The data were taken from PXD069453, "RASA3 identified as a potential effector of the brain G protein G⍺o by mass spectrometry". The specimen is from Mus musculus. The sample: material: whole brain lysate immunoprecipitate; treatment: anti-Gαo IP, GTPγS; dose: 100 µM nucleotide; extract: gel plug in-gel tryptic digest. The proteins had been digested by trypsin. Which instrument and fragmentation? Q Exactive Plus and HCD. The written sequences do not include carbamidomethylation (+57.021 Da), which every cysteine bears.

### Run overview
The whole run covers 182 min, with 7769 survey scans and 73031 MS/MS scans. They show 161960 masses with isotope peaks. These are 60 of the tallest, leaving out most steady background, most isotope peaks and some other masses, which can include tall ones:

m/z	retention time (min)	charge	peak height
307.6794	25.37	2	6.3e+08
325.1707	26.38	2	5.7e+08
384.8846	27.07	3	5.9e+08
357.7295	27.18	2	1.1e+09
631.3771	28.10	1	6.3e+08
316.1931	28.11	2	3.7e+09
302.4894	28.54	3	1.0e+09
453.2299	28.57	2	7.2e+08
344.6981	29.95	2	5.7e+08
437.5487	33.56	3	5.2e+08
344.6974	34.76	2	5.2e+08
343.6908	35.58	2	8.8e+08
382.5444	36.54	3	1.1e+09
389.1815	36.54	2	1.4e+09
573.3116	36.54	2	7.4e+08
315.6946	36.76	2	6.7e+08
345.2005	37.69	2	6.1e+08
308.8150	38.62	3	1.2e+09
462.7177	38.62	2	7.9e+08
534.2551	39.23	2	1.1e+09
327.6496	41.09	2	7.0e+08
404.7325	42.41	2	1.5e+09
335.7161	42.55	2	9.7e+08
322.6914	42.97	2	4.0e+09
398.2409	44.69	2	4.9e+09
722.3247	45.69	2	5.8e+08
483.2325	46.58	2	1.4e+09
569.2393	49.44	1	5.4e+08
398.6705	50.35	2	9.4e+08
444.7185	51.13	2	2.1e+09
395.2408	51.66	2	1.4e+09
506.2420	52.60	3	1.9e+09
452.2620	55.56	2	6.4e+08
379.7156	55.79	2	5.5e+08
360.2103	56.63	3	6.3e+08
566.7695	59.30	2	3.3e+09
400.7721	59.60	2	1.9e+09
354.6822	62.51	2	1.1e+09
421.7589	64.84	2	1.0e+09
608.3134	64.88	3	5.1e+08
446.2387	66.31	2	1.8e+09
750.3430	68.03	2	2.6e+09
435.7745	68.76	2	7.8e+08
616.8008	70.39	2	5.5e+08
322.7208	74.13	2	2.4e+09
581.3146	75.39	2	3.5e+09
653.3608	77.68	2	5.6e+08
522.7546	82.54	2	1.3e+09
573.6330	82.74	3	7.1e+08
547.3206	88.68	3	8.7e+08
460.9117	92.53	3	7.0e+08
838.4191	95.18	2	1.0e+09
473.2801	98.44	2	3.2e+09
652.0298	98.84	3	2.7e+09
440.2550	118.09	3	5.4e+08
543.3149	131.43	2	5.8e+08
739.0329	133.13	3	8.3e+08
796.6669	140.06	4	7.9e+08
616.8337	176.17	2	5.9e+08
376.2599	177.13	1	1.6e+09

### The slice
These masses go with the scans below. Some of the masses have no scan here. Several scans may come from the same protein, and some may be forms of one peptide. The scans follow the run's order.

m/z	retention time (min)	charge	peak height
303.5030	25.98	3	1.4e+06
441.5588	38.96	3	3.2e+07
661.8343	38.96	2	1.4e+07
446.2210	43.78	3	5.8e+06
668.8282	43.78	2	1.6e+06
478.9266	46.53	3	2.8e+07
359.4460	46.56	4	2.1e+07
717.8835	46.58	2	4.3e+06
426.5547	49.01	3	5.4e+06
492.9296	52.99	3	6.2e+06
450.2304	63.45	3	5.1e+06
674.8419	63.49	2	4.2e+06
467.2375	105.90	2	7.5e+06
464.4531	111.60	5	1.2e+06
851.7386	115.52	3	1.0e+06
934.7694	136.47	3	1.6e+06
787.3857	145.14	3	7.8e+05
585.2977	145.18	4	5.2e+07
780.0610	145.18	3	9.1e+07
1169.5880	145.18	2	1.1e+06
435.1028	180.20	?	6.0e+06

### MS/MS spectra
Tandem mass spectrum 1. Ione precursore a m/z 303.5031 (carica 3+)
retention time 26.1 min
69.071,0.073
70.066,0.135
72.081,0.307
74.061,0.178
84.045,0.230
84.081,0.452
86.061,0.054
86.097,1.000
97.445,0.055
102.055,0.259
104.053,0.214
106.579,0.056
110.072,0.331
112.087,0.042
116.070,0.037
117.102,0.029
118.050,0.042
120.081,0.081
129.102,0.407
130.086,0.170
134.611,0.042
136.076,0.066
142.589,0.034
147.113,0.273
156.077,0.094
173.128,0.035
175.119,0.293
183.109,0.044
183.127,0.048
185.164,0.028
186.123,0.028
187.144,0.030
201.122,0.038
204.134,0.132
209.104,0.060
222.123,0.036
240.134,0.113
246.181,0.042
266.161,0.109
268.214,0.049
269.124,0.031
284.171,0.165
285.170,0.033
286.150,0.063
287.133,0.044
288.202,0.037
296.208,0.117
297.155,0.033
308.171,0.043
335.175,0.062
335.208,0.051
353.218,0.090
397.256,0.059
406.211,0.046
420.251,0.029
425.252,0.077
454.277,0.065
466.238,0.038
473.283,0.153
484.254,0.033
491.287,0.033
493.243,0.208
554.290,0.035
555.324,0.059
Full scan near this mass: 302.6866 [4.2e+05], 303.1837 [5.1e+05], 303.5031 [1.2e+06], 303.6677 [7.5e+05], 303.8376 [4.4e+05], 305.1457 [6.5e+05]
Interpreted peaks: 147.113 -> y1 | 74.061 -> y1^2+ | 284.171 -> y2 | 142.589 -> y2^2+ | 484.254 -> y4 | 183.127 -> b1 | 296.208 -> b2 | 425.252 -> b3 | 554.290 -> b4 | 129.102 -> y1-H2O | 130.086 -> y1-NH3 | 266.161 -> y2-H2O | 466.238 -> y4-H2O | 268.214 -> a2 | 397.256 -> a3 | 84.045 -> immonium E-H2O | 84.081 -> immonium K-NH3 | 86.097 -> immonium L/I | 102.055 -> immonium E | 110.072 -> immonium H | 112.087 -> immonium R-NH3
Candidate sequences:
#1 (+26)-RLEEAHK, moderate, 80%

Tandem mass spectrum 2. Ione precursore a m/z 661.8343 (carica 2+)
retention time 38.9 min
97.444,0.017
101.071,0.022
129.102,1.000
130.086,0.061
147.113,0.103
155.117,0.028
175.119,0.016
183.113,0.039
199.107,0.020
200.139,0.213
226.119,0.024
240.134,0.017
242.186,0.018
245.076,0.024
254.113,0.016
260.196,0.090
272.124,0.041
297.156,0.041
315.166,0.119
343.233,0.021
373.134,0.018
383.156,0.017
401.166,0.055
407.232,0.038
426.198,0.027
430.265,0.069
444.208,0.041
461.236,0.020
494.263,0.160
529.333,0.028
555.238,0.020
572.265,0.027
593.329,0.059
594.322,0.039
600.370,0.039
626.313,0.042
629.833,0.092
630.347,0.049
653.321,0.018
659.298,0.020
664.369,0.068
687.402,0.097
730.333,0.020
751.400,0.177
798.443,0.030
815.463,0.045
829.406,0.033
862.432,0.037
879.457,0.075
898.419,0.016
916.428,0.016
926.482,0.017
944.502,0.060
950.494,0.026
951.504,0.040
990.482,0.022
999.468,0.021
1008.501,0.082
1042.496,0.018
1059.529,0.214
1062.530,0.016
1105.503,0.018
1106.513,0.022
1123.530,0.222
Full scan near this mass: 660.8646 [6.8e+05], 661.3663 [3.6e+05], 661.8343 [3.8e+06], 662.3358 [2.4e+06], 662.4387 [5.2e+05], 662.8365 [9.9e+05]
Interpreted peaks: 147.113 -> y1 | 260.196 -> y2 | 407.232 -> y3 | 494.263 -> y4 | 593.329 -> y5 | 664.369 -> y6 | 751.400 -> y7 | 879.457 -> y8 | 1008.501 -> y9 | 1123.530 -> y10 | 626.313 -> y11^2+ | 200.139 -> b2 | 315.166 -> b3 | 444.208 -> b4 | 572.265 -> b5 | 659.298 -> b6 | 730.333 -> b7 | 829.406 -> b8 | 916.428 -> b9 | 129.102 -> y1-H2O | 130.086 -> y1-NH3 | 242.186 -> y2-H2O | 343.233 -> y3-CH4SO | 430.265 -> y4-CH4SO | 529.333 -> y5-CH4SO | 600.370 -> y6-CH4SO | 687.402 -> y7-CH4SO | 815.463 -> y8-CH4SO | 862.432 -> y8-NH3 | 944.502 -> y9-CH4SO | 990.482 -> y9-H2O | 1059.529 -> y10-CH4SO | 183.113 -> b2-NH3 | 297.156 -> b3-H2O | 426.198 -> b4-H2O | 555.238 -> b5-NH3 | 898.419 -> b9-H2O | 999.468 -> b10-CH4SO | 629.833 -> prec-CH4SO^2+ | 653.321 -> prec-NH3^2+ | 245.076 -> int. DE | 373.134 -> int. DEQ | 101.071 -> immonium Q
Candidate sequences:
#1 AKDEQSAVSM(ox)LK, very high, 99%

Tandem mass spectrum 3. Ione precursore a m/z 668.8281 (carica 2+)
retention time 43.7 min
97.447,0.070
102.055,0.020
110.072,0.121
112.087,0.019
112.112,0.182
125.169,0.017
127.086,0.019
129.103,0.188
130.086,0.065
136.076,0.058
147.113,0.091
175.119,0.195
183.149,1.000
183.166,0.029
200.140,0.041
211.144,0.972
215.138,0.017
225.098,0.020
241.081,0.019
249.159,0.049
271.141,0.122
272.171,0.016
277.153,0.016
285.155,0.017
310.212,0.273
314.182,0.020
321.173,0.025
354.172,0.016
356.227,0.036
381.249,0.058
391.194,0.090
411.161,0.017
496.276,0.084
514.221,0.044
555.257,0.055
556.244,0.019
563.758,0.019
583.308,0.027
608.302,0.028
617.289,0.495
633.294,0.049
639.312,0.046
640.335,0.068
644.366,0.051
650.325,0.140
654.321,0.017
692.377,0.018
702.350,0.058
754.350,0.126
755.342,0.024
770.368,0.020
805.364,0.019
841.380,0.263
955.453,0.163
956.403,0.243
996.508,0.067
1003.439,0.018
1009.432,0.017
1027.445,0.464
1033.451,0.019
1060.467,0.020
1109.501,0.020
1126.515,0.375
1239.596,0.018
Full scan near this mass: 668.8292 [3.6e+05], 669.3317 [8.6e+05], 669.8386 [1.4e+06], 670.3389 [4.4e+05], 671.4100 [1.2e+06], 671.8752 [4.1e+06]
Interpreted peaks: 175.119 -> y1 | 391.194 -> y3 | 617.289 -> y5 | 754.350 -> y6 | 841.380 -> y7 | 956.403 -> y8 | 1027.445 -> y9 | 514.221 -> y9^2+ | 1126.515 -> y10 | 563.758 -> y10^2+ | 1239.596 -> y11 | 211.144 -> b2 | 310.212 -> b3 | 381.249 -> b4 | 496.276 -> b5 | 583.308 -> b6 | 1009.432 -> y9-H2O | 702.350 -> b7-H2O | 183.149 -> a2 | 225.098 -> int. SH | 411.161 -> int. ADSH | 102.055 -> immonium E | 110.072 -> immonium H | 112.087 -> immonium R-NH3
Candidate sequences:
#1 (+26)-ALVADSHPESER, high, 85%

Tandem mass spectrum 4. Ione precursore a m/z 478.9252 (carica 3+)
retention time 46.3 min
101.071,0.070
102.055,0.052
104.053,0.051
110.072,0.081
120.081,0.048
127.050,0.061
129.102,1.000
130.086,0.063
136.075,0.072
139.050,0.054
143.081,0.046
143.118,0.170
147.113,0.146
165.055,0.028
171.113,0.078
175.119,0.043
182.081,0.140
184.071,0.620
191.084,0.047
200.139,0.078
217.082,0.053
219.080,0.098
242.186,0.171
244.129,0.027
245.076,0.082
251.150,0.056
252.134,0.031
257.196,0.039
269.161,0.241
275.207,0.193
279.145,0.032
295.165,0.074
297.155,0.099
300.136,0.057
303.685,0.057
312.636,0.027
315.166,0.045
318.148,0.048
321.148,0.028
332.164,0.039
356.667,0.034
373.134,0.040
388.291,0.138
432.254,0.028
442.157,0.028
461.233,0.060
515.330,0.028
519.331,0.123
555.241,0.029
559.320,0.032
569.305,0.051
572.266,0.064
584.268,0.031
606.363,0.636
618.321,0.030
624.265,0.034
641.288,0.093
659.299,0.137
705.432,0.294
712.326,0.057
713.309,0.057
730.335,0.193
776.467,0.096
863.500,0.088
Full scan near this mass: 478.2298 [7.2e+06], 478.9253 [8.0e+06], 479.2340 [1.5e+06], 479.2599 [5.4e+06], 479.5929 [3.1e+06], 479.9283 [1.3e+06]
Relative to scan 2, this peptide measures about 112.10 Da heavier. Shared peaks include that scan's b2, b3, b5, b6, b7 and y1. Shifted by that mass: scan 2's y3 to 519.331 (y4 here), y4 to 606.363 (y5 here), y5 to 705.432 (y6 here), y6 to 776.467 (y7 here), y7 to 863.500 (y8 here).
Interpreted peaks: 147.113 -> y1 | 275.207 -> y2 | 388.291 -> y3 | 519.331 -> y4 | 606.363 -> y5 | 303.685 -> y5^2+ | 705.432 -> y6 | 776.467 -> y7 | 863.500 -> y8 | 432.254 -> y8^2+ | 618.321 -> y11^2+ | 200.139 -> b2 | 315.166 -> b3 | 572.266 -> b5 | 659.299 -> b6 | 730.335 -> b7 | 129.102 -> y1-H2O | 130.086 -> y1-NH3 | 257.196 -> y2-H2O | 297.155 -> b3-H2O | 555.241 -> b5-NH3 | 641.288 -> b6-H2O | 321.148 -> b6-H2O^2+ | 712.326 -> b7-H2O | 713.309 -> b7-NH3 | 356.667 -> b7-H2O^2+ | 143.118 -> int. AV-CO | 171.113 -> int. AV | 191.084 -> int. SM-CO | 217.082 -> int. DE-CO | 219.080 -> int. SM | 242.186 -> int. LK | 244.129 -> int. KD | 245.076 -> int. DE | 300.136 -> int. VSM-H2O | 318.148 -> int. VSM | 332.164 -> int. SML | 373.134 -> int. DEQ | 101.071 -> immonium Q | 102.055 -> immonium E | 104.053 -> immonium M
Candidate sequences:
#1 AKDEQSAVSMLKK, very high, 99%

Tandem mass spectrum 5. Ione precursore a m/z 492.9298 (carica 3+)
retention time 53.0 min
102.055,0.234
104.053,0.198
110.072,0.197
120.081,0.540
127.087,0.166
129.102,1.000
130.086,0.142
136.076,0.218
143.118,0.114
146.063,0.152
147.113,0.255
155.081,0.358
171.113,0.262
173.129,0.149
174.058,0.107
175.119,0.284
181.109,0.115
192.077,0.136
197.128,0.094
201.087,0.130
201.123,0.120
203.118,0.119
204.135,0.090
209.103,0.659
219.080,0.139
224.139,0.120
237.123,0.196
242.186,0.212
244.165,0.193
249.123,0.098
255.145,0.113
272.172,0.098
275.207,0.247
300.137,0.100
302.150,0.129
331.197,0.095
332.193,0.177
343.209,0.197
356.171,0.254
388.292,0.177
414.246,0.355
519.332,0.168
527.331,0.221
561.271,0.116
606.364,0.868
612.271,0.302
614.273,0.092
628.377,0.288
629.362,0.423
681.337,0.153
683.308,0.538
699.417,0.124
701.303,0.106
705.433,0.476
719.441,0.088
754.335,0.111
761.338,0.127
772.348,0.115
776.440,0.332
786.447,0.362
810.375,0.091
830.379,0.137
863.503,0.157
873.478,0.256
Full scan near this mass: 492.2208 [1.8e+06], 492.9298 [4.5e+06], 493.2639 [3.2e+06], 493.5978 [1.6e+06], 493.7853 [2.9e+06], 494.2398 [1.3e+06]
Relative to scan 4, the neutral mass is about 42.01 Da heavier. The peaks in common include that scan's y1, y2, y3, y4, y5, y6 and y8. Shifted by that mass: scan 4's b5 to 614.273, b6 to 701.303, b7 to 772.348.
Interpreted peaks: 147.113 -> y1 | 275.207 -> y2 | 388.292 -> y3 | 519.332 -> y4 | 606.364 -> y5 | 705.433 -> y6 | 863.503 -> y8 | 614.273 -> b5 | 701.303 -> b6 | 772.348 -> b7 | 129.102 -> y1-H2O | 130.086 -> y1-NH3 | 224.139 -> b2-H2O | 754.335 -> b7-H2O | 102.055 -> immonium E | 104.053 -> immonium M
Candidate sequences:
#1 (ac)-AKDEQSAVSMLKK, moderate, 80%

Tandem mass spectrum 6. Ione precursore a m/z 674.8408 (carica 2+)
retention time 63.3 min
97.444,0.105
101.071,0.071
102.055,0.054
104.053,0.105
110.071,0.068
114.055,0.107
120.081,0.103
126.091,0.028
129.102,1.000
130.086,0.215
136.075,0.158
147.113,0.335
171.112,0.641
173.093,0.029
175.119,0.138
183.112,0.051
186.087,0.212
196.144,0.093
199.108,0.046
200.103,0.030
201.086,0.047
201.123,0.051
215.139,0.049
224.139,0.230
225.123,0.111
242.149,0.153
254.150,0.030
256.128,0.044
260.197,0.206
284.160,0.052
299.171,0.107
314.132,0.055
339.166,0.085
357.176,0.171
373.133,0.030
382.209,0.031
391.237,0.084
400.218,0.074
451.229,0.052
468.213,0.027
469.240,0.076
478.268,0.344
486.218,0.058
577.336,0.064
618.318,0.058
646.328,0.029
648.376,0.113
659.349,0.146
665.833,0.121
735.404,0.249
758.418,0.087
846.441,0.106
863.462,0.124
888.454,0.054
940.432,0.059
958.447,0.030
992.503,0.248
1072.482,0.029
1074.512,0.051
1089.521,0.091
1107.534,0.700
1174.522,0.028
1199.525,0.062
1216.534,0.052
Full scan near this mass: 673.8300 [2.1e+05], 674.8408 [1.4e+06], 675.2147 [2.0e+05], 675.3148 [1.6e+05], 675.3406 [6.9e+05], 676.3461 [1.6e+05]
Interpreted peaks: 147.113 -> y1 | 260.197 -> y2 | 391.237 -> y3 | 478.268 -> y4 | 577.336 -> y5 | 648.376 -> y6 | 735.404 -> y7 | 863.462 -> y8 | 992.503 -> y9 | 1107.534 -> y10 | 618.318 -> y11^2+ | 114.055 -> b1 | 242.149 -> b2 | 357.176 -> b3 | 486.218 -> b4 | 958.447 -> b9 | 129.102 -> y1-H2O | 130.086 -> y1-NH3 | 846.441 -> y8-NH3 | 1089.521 -> y10-H2O | 224.139 -> b2-H2O | 225.123 -> b2-NH3 | 339.166 -> b3-H2O | 940.432 -> b9-H2O | 665.833 -> prec-H2O^2+ | 171.112 -> int. AV | 373.133 -> int. DEQ | 101.071 -> immonium Q | 102.055 -> immonium E | 104.053 -> immonium M
Candidate sequences:
#1 (ac)-AKDEQSAVSMLK, high, 85%

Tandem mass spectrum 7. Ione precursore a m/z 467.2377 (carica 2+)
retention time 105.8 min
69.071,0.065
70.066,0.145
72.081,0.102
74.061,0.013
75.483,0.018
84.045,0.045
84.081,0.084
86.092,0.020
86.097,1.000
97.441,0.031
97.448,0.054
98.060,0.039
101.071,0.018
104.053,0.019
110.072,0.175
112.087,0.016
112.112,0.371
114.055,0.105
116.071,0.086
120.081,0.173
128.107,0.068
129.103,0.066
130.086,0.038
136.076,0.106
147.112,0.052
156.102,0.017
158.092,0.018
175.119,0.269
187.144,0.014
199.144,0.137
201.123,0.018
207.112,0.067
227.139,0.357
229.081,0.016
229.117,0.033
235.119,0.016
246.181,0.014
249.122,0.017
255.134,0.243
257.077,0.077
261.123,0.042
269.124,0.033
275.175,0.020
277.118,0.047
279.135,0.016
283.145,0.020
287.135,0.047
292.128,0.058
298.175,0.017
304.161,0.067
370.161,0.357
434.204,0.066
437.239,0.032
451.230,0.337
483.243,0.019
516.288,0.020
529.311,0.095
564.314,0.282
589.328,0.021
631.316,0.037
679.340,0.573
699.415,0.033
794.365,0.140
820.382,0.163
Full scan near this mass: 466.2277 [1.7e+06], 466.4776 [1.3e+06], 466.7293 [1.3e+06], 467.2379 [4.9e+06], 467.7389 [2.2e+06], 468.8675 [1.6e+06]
Interpreted peaks: 175.119 -> y1 | 304.161 -> y2 | 451.230 -> y3 | 564.314 -> y4 | 679.340 -> y5 | 794.365 -> y6 | 255.134 -> b2 | 370.161 -> b3 | 483.243 -> b4 | 158.092 -> y1-NH3 | 287.135 -> y2-NH3 | 434.204 -> y3-NH3 | 112.112 -> a1 | 227.139 -> a2 | 201.123 -> int. DI-CO | 229.117 -> int. DI | 249.122 -> int. FE-CO | 277.118 -> int. FE | 84.045 -> immonium E-H2O | 86.097 -> immonium L/I | 112.087 -> immonium R-NH3 | 120.081 -> immonium F
Candidate sequences:
#1 (+26)-IDDIFER, high, 85%

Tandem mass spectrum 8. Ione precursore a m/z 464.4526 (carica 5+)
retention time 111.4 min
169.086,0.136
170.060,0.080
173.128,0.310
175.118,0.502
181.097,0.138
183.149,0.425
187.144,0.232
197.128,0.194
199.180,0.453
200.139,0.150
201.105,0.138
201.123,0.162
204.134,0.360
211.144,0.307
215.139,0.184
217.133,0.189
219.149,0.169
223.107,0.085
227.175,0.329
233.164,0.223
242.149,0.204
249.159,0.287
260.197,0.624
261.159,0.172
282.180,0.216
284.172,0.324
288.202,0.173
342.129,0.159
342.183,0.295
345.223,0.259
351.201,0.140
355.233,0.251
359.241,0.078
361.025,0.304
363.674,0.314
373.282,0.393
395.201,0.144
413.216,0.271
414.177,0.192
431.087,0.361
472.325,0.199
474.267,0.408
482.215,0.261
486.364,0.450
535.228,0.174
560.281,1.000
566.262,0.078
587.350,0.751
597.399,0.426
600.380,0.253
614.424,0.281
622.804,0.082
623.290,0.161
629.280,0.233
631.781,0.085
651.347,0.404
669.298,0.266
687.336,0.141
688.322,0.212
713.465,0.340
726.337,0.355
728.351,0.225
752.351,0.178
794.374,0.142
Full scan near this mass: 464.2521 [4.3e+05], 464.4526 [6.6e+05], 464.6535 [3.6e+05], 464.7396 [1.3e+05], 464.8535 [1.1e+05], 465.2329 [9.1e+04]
Interpreted peaks: 260.197 -> y2 | 373.282 -> y3 | 187.144 -> y3^2+ | 486.364 -> y4 | 614.424 -> y5 | 342.183 -> b3 | 413.216 -> b4 | 631.781 -> b12^2+ | 688.322 -> b13^2+ | 752.351 -> b14^2+ | 597.399 -> y5-NH3 | 201.105 -> a2 | 282.180 -> int. PLA | 355.233 -> int. QLL
Candidate sequences:
#1 MPLATSTDHGHNLQTVQLLIK as its M+1 isotope, high, 90%

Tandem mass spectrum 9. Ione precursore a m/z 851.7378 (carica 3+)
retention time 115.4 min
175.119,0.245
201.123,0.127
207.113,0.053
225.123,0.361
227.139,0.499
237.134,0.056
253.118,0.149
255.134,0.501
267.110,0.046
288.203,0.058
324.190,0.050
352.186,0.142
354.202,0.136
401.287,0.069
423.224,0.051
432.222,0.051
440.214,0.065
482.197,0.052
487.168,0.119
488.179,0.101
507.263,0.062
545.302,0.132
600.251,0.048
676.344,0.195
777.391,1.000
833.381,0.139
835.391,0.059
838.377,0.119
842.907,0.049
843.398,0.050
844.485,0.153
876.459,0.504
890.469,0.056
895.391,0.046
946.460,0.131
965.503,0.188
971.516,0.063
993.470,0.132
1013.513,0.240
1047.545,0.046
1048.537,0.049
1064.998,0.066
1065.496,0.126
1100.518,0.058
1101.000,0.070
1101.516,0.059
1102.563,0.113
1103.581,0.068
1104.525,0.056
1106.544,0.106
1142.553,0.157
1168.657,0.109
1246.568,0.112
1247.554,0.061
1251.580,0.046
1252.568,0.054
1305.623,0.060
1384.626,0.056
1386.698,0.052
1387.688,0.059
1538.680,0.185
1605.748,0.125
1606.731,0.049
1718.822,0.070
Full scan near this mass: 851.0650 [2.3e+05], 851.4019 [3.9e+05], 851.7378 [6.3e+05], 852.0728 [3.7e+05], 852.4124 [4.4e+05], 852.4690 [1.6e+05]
Interpreted peaks: 175.119 -> y1 | 432.222 -> y3 | 545.302 -> y4 | 676.344 -> y5 | 777.391 -> y6 | 876.459 -> y7 | 1013.513 -> y8 | 507.263 -> y8^2+ | 1142.553 -> y9 | 1305.623 -> y10 | 1605.748 -> y13 | 1718.822 -> y14 | 1064.998 -> y18^2+ | 1100.518 -> y19^2+ | 255.134 -> b2 | 354.202 -> b3 | 835.391 -> b8 | 227.139 -> a2 | 201.123 -> int. VT | 237.134 -> int. HV | 267.110 -> int. HE | 1065.496 -> y18^2+ M+1
Candidate sequences:
#1 (+26)-EVVAGSHELGQDYEHVTMLQER, high, 90%

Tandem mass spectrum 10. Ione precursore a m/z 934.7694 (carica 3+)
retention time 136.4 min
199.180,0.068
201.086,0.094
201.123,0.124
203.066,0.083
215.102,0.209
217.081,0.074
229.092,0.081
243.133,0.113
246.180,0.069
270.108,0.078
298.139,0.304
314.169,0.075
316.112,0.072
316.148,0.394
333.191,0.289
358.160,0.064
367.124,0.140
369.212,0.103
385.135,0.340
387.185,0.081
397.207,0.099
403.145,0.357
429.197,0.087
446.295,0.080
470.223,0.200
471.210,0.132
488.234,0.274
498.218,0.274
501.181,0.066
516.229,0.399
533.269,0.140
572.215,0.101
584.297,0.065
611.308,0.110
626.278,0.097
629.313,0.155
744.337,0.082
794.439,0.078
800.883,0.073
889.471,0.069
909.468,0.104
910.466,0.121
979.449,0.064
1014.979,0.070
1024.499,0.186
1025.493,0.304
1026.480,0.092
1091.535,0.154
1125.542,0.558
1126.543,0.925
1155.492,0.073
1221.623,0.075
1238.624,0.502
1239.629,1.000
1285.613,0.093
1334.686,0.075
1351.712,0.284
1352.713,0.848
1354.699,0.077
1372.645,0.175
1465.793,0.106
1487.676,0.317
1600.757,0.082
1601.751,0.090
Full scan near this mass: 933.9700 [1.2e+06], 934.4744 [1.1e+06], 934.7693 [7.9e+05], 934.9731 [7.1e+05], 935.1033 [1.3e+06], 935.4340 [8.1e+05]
Interpreted peaks: 333.191 -> y2 | 533.269 -> y4 | 889.471 -> y8 | 1091.535 -> y10 | 1285.613 -> y12 | 1372.645 -> y13 | 1487.676 -> y14 | 744.337 -> y14^2+ | 1600.757 -> y15 | 800.883 -> y15^2+ | 979.449 -> y18^2+ | 1014.979 -> y19^2+ | 215.102 -> b2 | 316.148 -> b3 | 298.139 -> b3-H2O | 397.207 -> b4-H2O | 626.278 -> b6-NH3 | 314.169 -> int. IAE | 316.112 -> int. ADE | 358.160 -> int. DEL | 429.197 -> int. ADEL | 1601.751 -> y15 M+1
Candidate sequences:
#1 VDTVNNMADELIN(deam)SGHSDAATIAEWK, high, 90%

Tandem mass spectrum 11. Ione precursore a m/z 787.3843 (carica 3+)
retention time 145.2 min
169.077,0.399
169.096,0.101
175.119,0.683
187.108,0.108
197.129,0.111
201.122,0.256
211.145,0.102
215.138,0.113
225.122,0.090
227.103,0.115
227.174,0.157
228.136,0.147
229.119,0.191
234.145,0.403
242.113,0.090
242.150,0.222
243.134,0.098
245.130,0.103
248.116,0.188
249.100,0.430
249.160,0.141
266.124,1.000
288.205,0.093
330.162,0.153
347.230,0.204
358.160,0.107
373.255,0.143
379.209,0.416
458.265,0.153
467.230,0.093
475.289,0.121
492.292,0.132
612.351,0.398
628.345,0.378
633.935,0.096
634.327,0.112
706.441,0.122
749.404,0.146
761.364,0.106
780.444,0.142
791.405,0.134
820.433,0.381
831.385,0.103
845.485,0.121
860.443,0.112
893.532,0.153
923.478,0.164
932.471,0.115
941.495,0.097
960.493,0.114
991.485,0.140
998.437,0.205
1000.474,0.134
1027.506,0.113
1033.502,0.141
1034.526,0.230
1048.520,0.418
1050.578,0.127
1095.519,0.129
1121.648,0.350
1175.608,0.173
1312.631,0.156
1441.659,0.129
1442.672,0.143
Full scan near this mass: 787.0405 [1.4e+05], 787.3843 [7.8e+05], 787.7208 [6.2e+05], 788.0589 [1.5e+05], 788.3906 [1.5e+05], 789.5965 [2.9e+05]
Interpreted peaks: 234.145 -> y2 | 347.230 -> y3 | 475.289 -> y4 | 612.351 -> y5 | 941.495 -> y8 | 1175.608 -> y10 | 1312.631 -> y11 | 1441.659 -> y12 | 991.485 -> y17^2+ | 266.124 -> b2 | 379.209 -> b3 | 492.292 -> b4 | 749.404 -> b6 | 820.433 -> b7 | 458.265 -> y4-NH3 | 923.478 -> y8-H2O | 248.116 -> b2-H2O | 249.100 -> b2-NH3 | 1442.672 -> y12 M+1
Candidate sequences:
#1 HQILEQAVEDYAETVHQLSK, carrying a sodium ion in place of a proton (+21.982 Da) at an undetermined site, high, 90%

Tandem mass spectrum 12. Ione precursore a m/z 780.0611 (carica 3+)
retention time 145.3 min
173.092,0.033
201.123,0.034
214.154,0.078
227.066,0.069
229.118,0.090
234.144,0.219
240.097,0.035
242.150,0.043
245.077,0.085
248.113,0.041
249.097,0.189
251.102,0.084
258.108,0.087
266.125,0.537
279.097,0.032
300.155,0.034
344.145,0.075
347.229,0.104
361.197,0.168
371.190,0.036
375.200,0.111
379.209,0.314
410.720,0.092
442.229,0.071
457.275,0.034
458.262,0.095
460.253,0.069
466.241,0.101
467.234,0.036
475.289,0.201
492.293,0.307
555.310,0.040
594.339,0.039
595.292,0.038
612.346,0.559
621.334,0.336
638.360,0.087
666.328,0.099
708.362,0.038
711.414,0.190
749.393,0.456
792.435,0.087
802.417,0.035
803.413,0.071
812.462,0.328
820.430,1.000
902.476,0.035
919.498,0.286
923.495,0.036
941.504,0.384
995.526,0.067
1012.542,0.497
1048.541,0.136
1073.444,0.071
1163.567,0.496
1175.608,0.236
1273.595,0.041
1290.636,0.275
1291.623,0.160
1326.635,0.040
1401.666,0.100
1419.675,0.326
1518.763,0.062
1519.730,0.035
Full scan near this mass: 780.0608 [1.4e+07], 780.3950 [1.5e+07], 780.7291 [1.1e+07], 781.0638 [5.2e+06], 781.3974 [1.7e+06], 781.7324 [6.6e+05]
Against scan 11, this peptide measures about 21.97 Da lighter. Shared peaks include that scan's b6, b7, y2, y3, y4, y5, y8 and y10. Moved by the same mass: that scan's y11 to 1290.636, y12 to 1419.675.
Interpreted peaks: 234.144 -> y2 | 347.229 -> y3 | 475.289 -> y4 | 612.346 -> y5 | 711.414 -> y6 | 812.462 -> y7 | 941.504 -> y8 | 1012.542 -> y9 | 1175.608 -> y10 | 1290.636 -> y11 | 1419.675 -> y12 | 266.125 -> b2 | 379.209 -> b3 | 492.293 -> b4 | 621.334 -> b5 | 749.393 -> b6 | 375.200 -> b6^2+ | 820.430 -> b7 | 410.720 -> b7^2+ | 919.498 -> b8 | 460.253 -> b8^2+ | 1048.541 -> b9 | 1163.567 -> b10 | 1326.635 -> b11 | 457.275 -> y4-H2O | 458.262 -> y4-NH3 | 594.339 -> y5-H2O | 923.495 -> y8-H2O | 1273.595 -> y11-NH3 | 1401.666 -> y12-H2O | 248.113 -> b2-H2O | 249.097 -> b2-NH3 | 361.197 -> b3-H2O | 802.417 -> b7-H2O | 902.476 -> b8-NH3 | 792.435 -> a7 | 201.123 -> int. TV | 214.154 -> int. QI-CO | 227.066 -> int. ED-H2O | 229.118 -> int. VE | 240.097 -> int. EQ-H2O | 242.150 -> int. QI | 245.077 -> int. ED | 251.102 -> int. DY-CO | 258.108 -> int. EQ | 279.097 -> int. DY | 300.155 -> int. AVE | 344.145 -> int. VED | 371.190 -> int. LEQ | 442.229 -> int. LEQA | 466.241 -> int. TVHQ
Candidate sequences:
#1 HQILEQAVEDYAETVHQLSK, very high, 99%

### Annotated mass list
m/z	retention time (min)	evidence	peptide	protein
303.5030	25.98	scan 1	(+26)-RLEEAHK (uncertain)	Sptbn1, if the peptide is right
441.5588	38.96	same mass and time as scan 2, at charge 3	AKDEQSAVSM(ox)LK	Sptbn1
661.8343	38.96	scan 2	AKDEQSAVSM(ox)LK	Sptbn1
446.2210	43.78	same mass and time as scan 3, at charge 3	(+26)-ALVADSHPESER	Sptbn1
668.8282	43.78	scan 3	(+26)-ALVADSHPESER	Sptbn1
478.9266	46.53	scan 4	AKDEQSAVSMLKK	Sptbn1
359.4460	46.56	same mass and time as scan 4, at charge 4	AKDEQSAVSMLKK	Sptbn1
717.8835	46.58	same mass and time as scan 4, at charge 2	AKDEQSAVSMLKK	Sptbn1
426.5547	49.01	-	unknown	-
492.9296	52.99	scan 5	(ac)-AKDEQSAVSMLKK (uncertain)	Sptbn1, if the peptide is right
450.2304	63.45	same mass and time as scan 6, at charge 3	(ac)-AKDEQSAVSMLK	Sptbn1
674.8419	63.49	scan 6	(ac)-AKDEQSAVSMLK	Sptbn1
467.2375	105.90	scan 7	(+26)-IDDIFER	Sptbn1 (or a close relative)
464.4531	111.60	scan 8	MPLATSTDHGHNLQTVQLLIK as its M+1 isotope	Sptbn1
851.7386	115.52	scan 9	(+26)-EVVAGSHELGQDYEHVTMLQER	Sptbn1
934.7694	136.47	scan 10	VDTVNNMADELIN(deam)SGHSDAATIAEWK	Sptbn1
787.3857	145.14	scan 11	HQILEQAVEDYAETVHQLSK with a sodium ion in place of a proton (+21.982 Da) (unlocalised)	Sptbn1
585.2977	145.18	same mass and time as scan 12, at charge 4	HQILEQAVEDYAETVHQLSK	Sptbn1
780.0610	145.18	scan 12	HQILEQAVEDYAETVHQLSK	Sptbn1
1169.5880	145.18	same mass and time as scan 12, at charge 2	HQILEQAVEDYAETVHQLSK	Sptbn1
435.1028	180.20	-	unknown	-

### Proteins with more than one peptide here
- Scans 2, 3, 4, 6, 7, 8, 9, 10, 11 and 12: 8 peptides of Spectrin beta chain, non-erythrocytic 1 (Sptbn1, Q62261). These scans cover residues 1505-1525, 1541-1547, 1621-1653, 1657-1668, 1718-1739 and 1755-1780 of its 2363 residues. 1 of the peptides could also come from a close relative. Scans 1 and 5 may belong here too.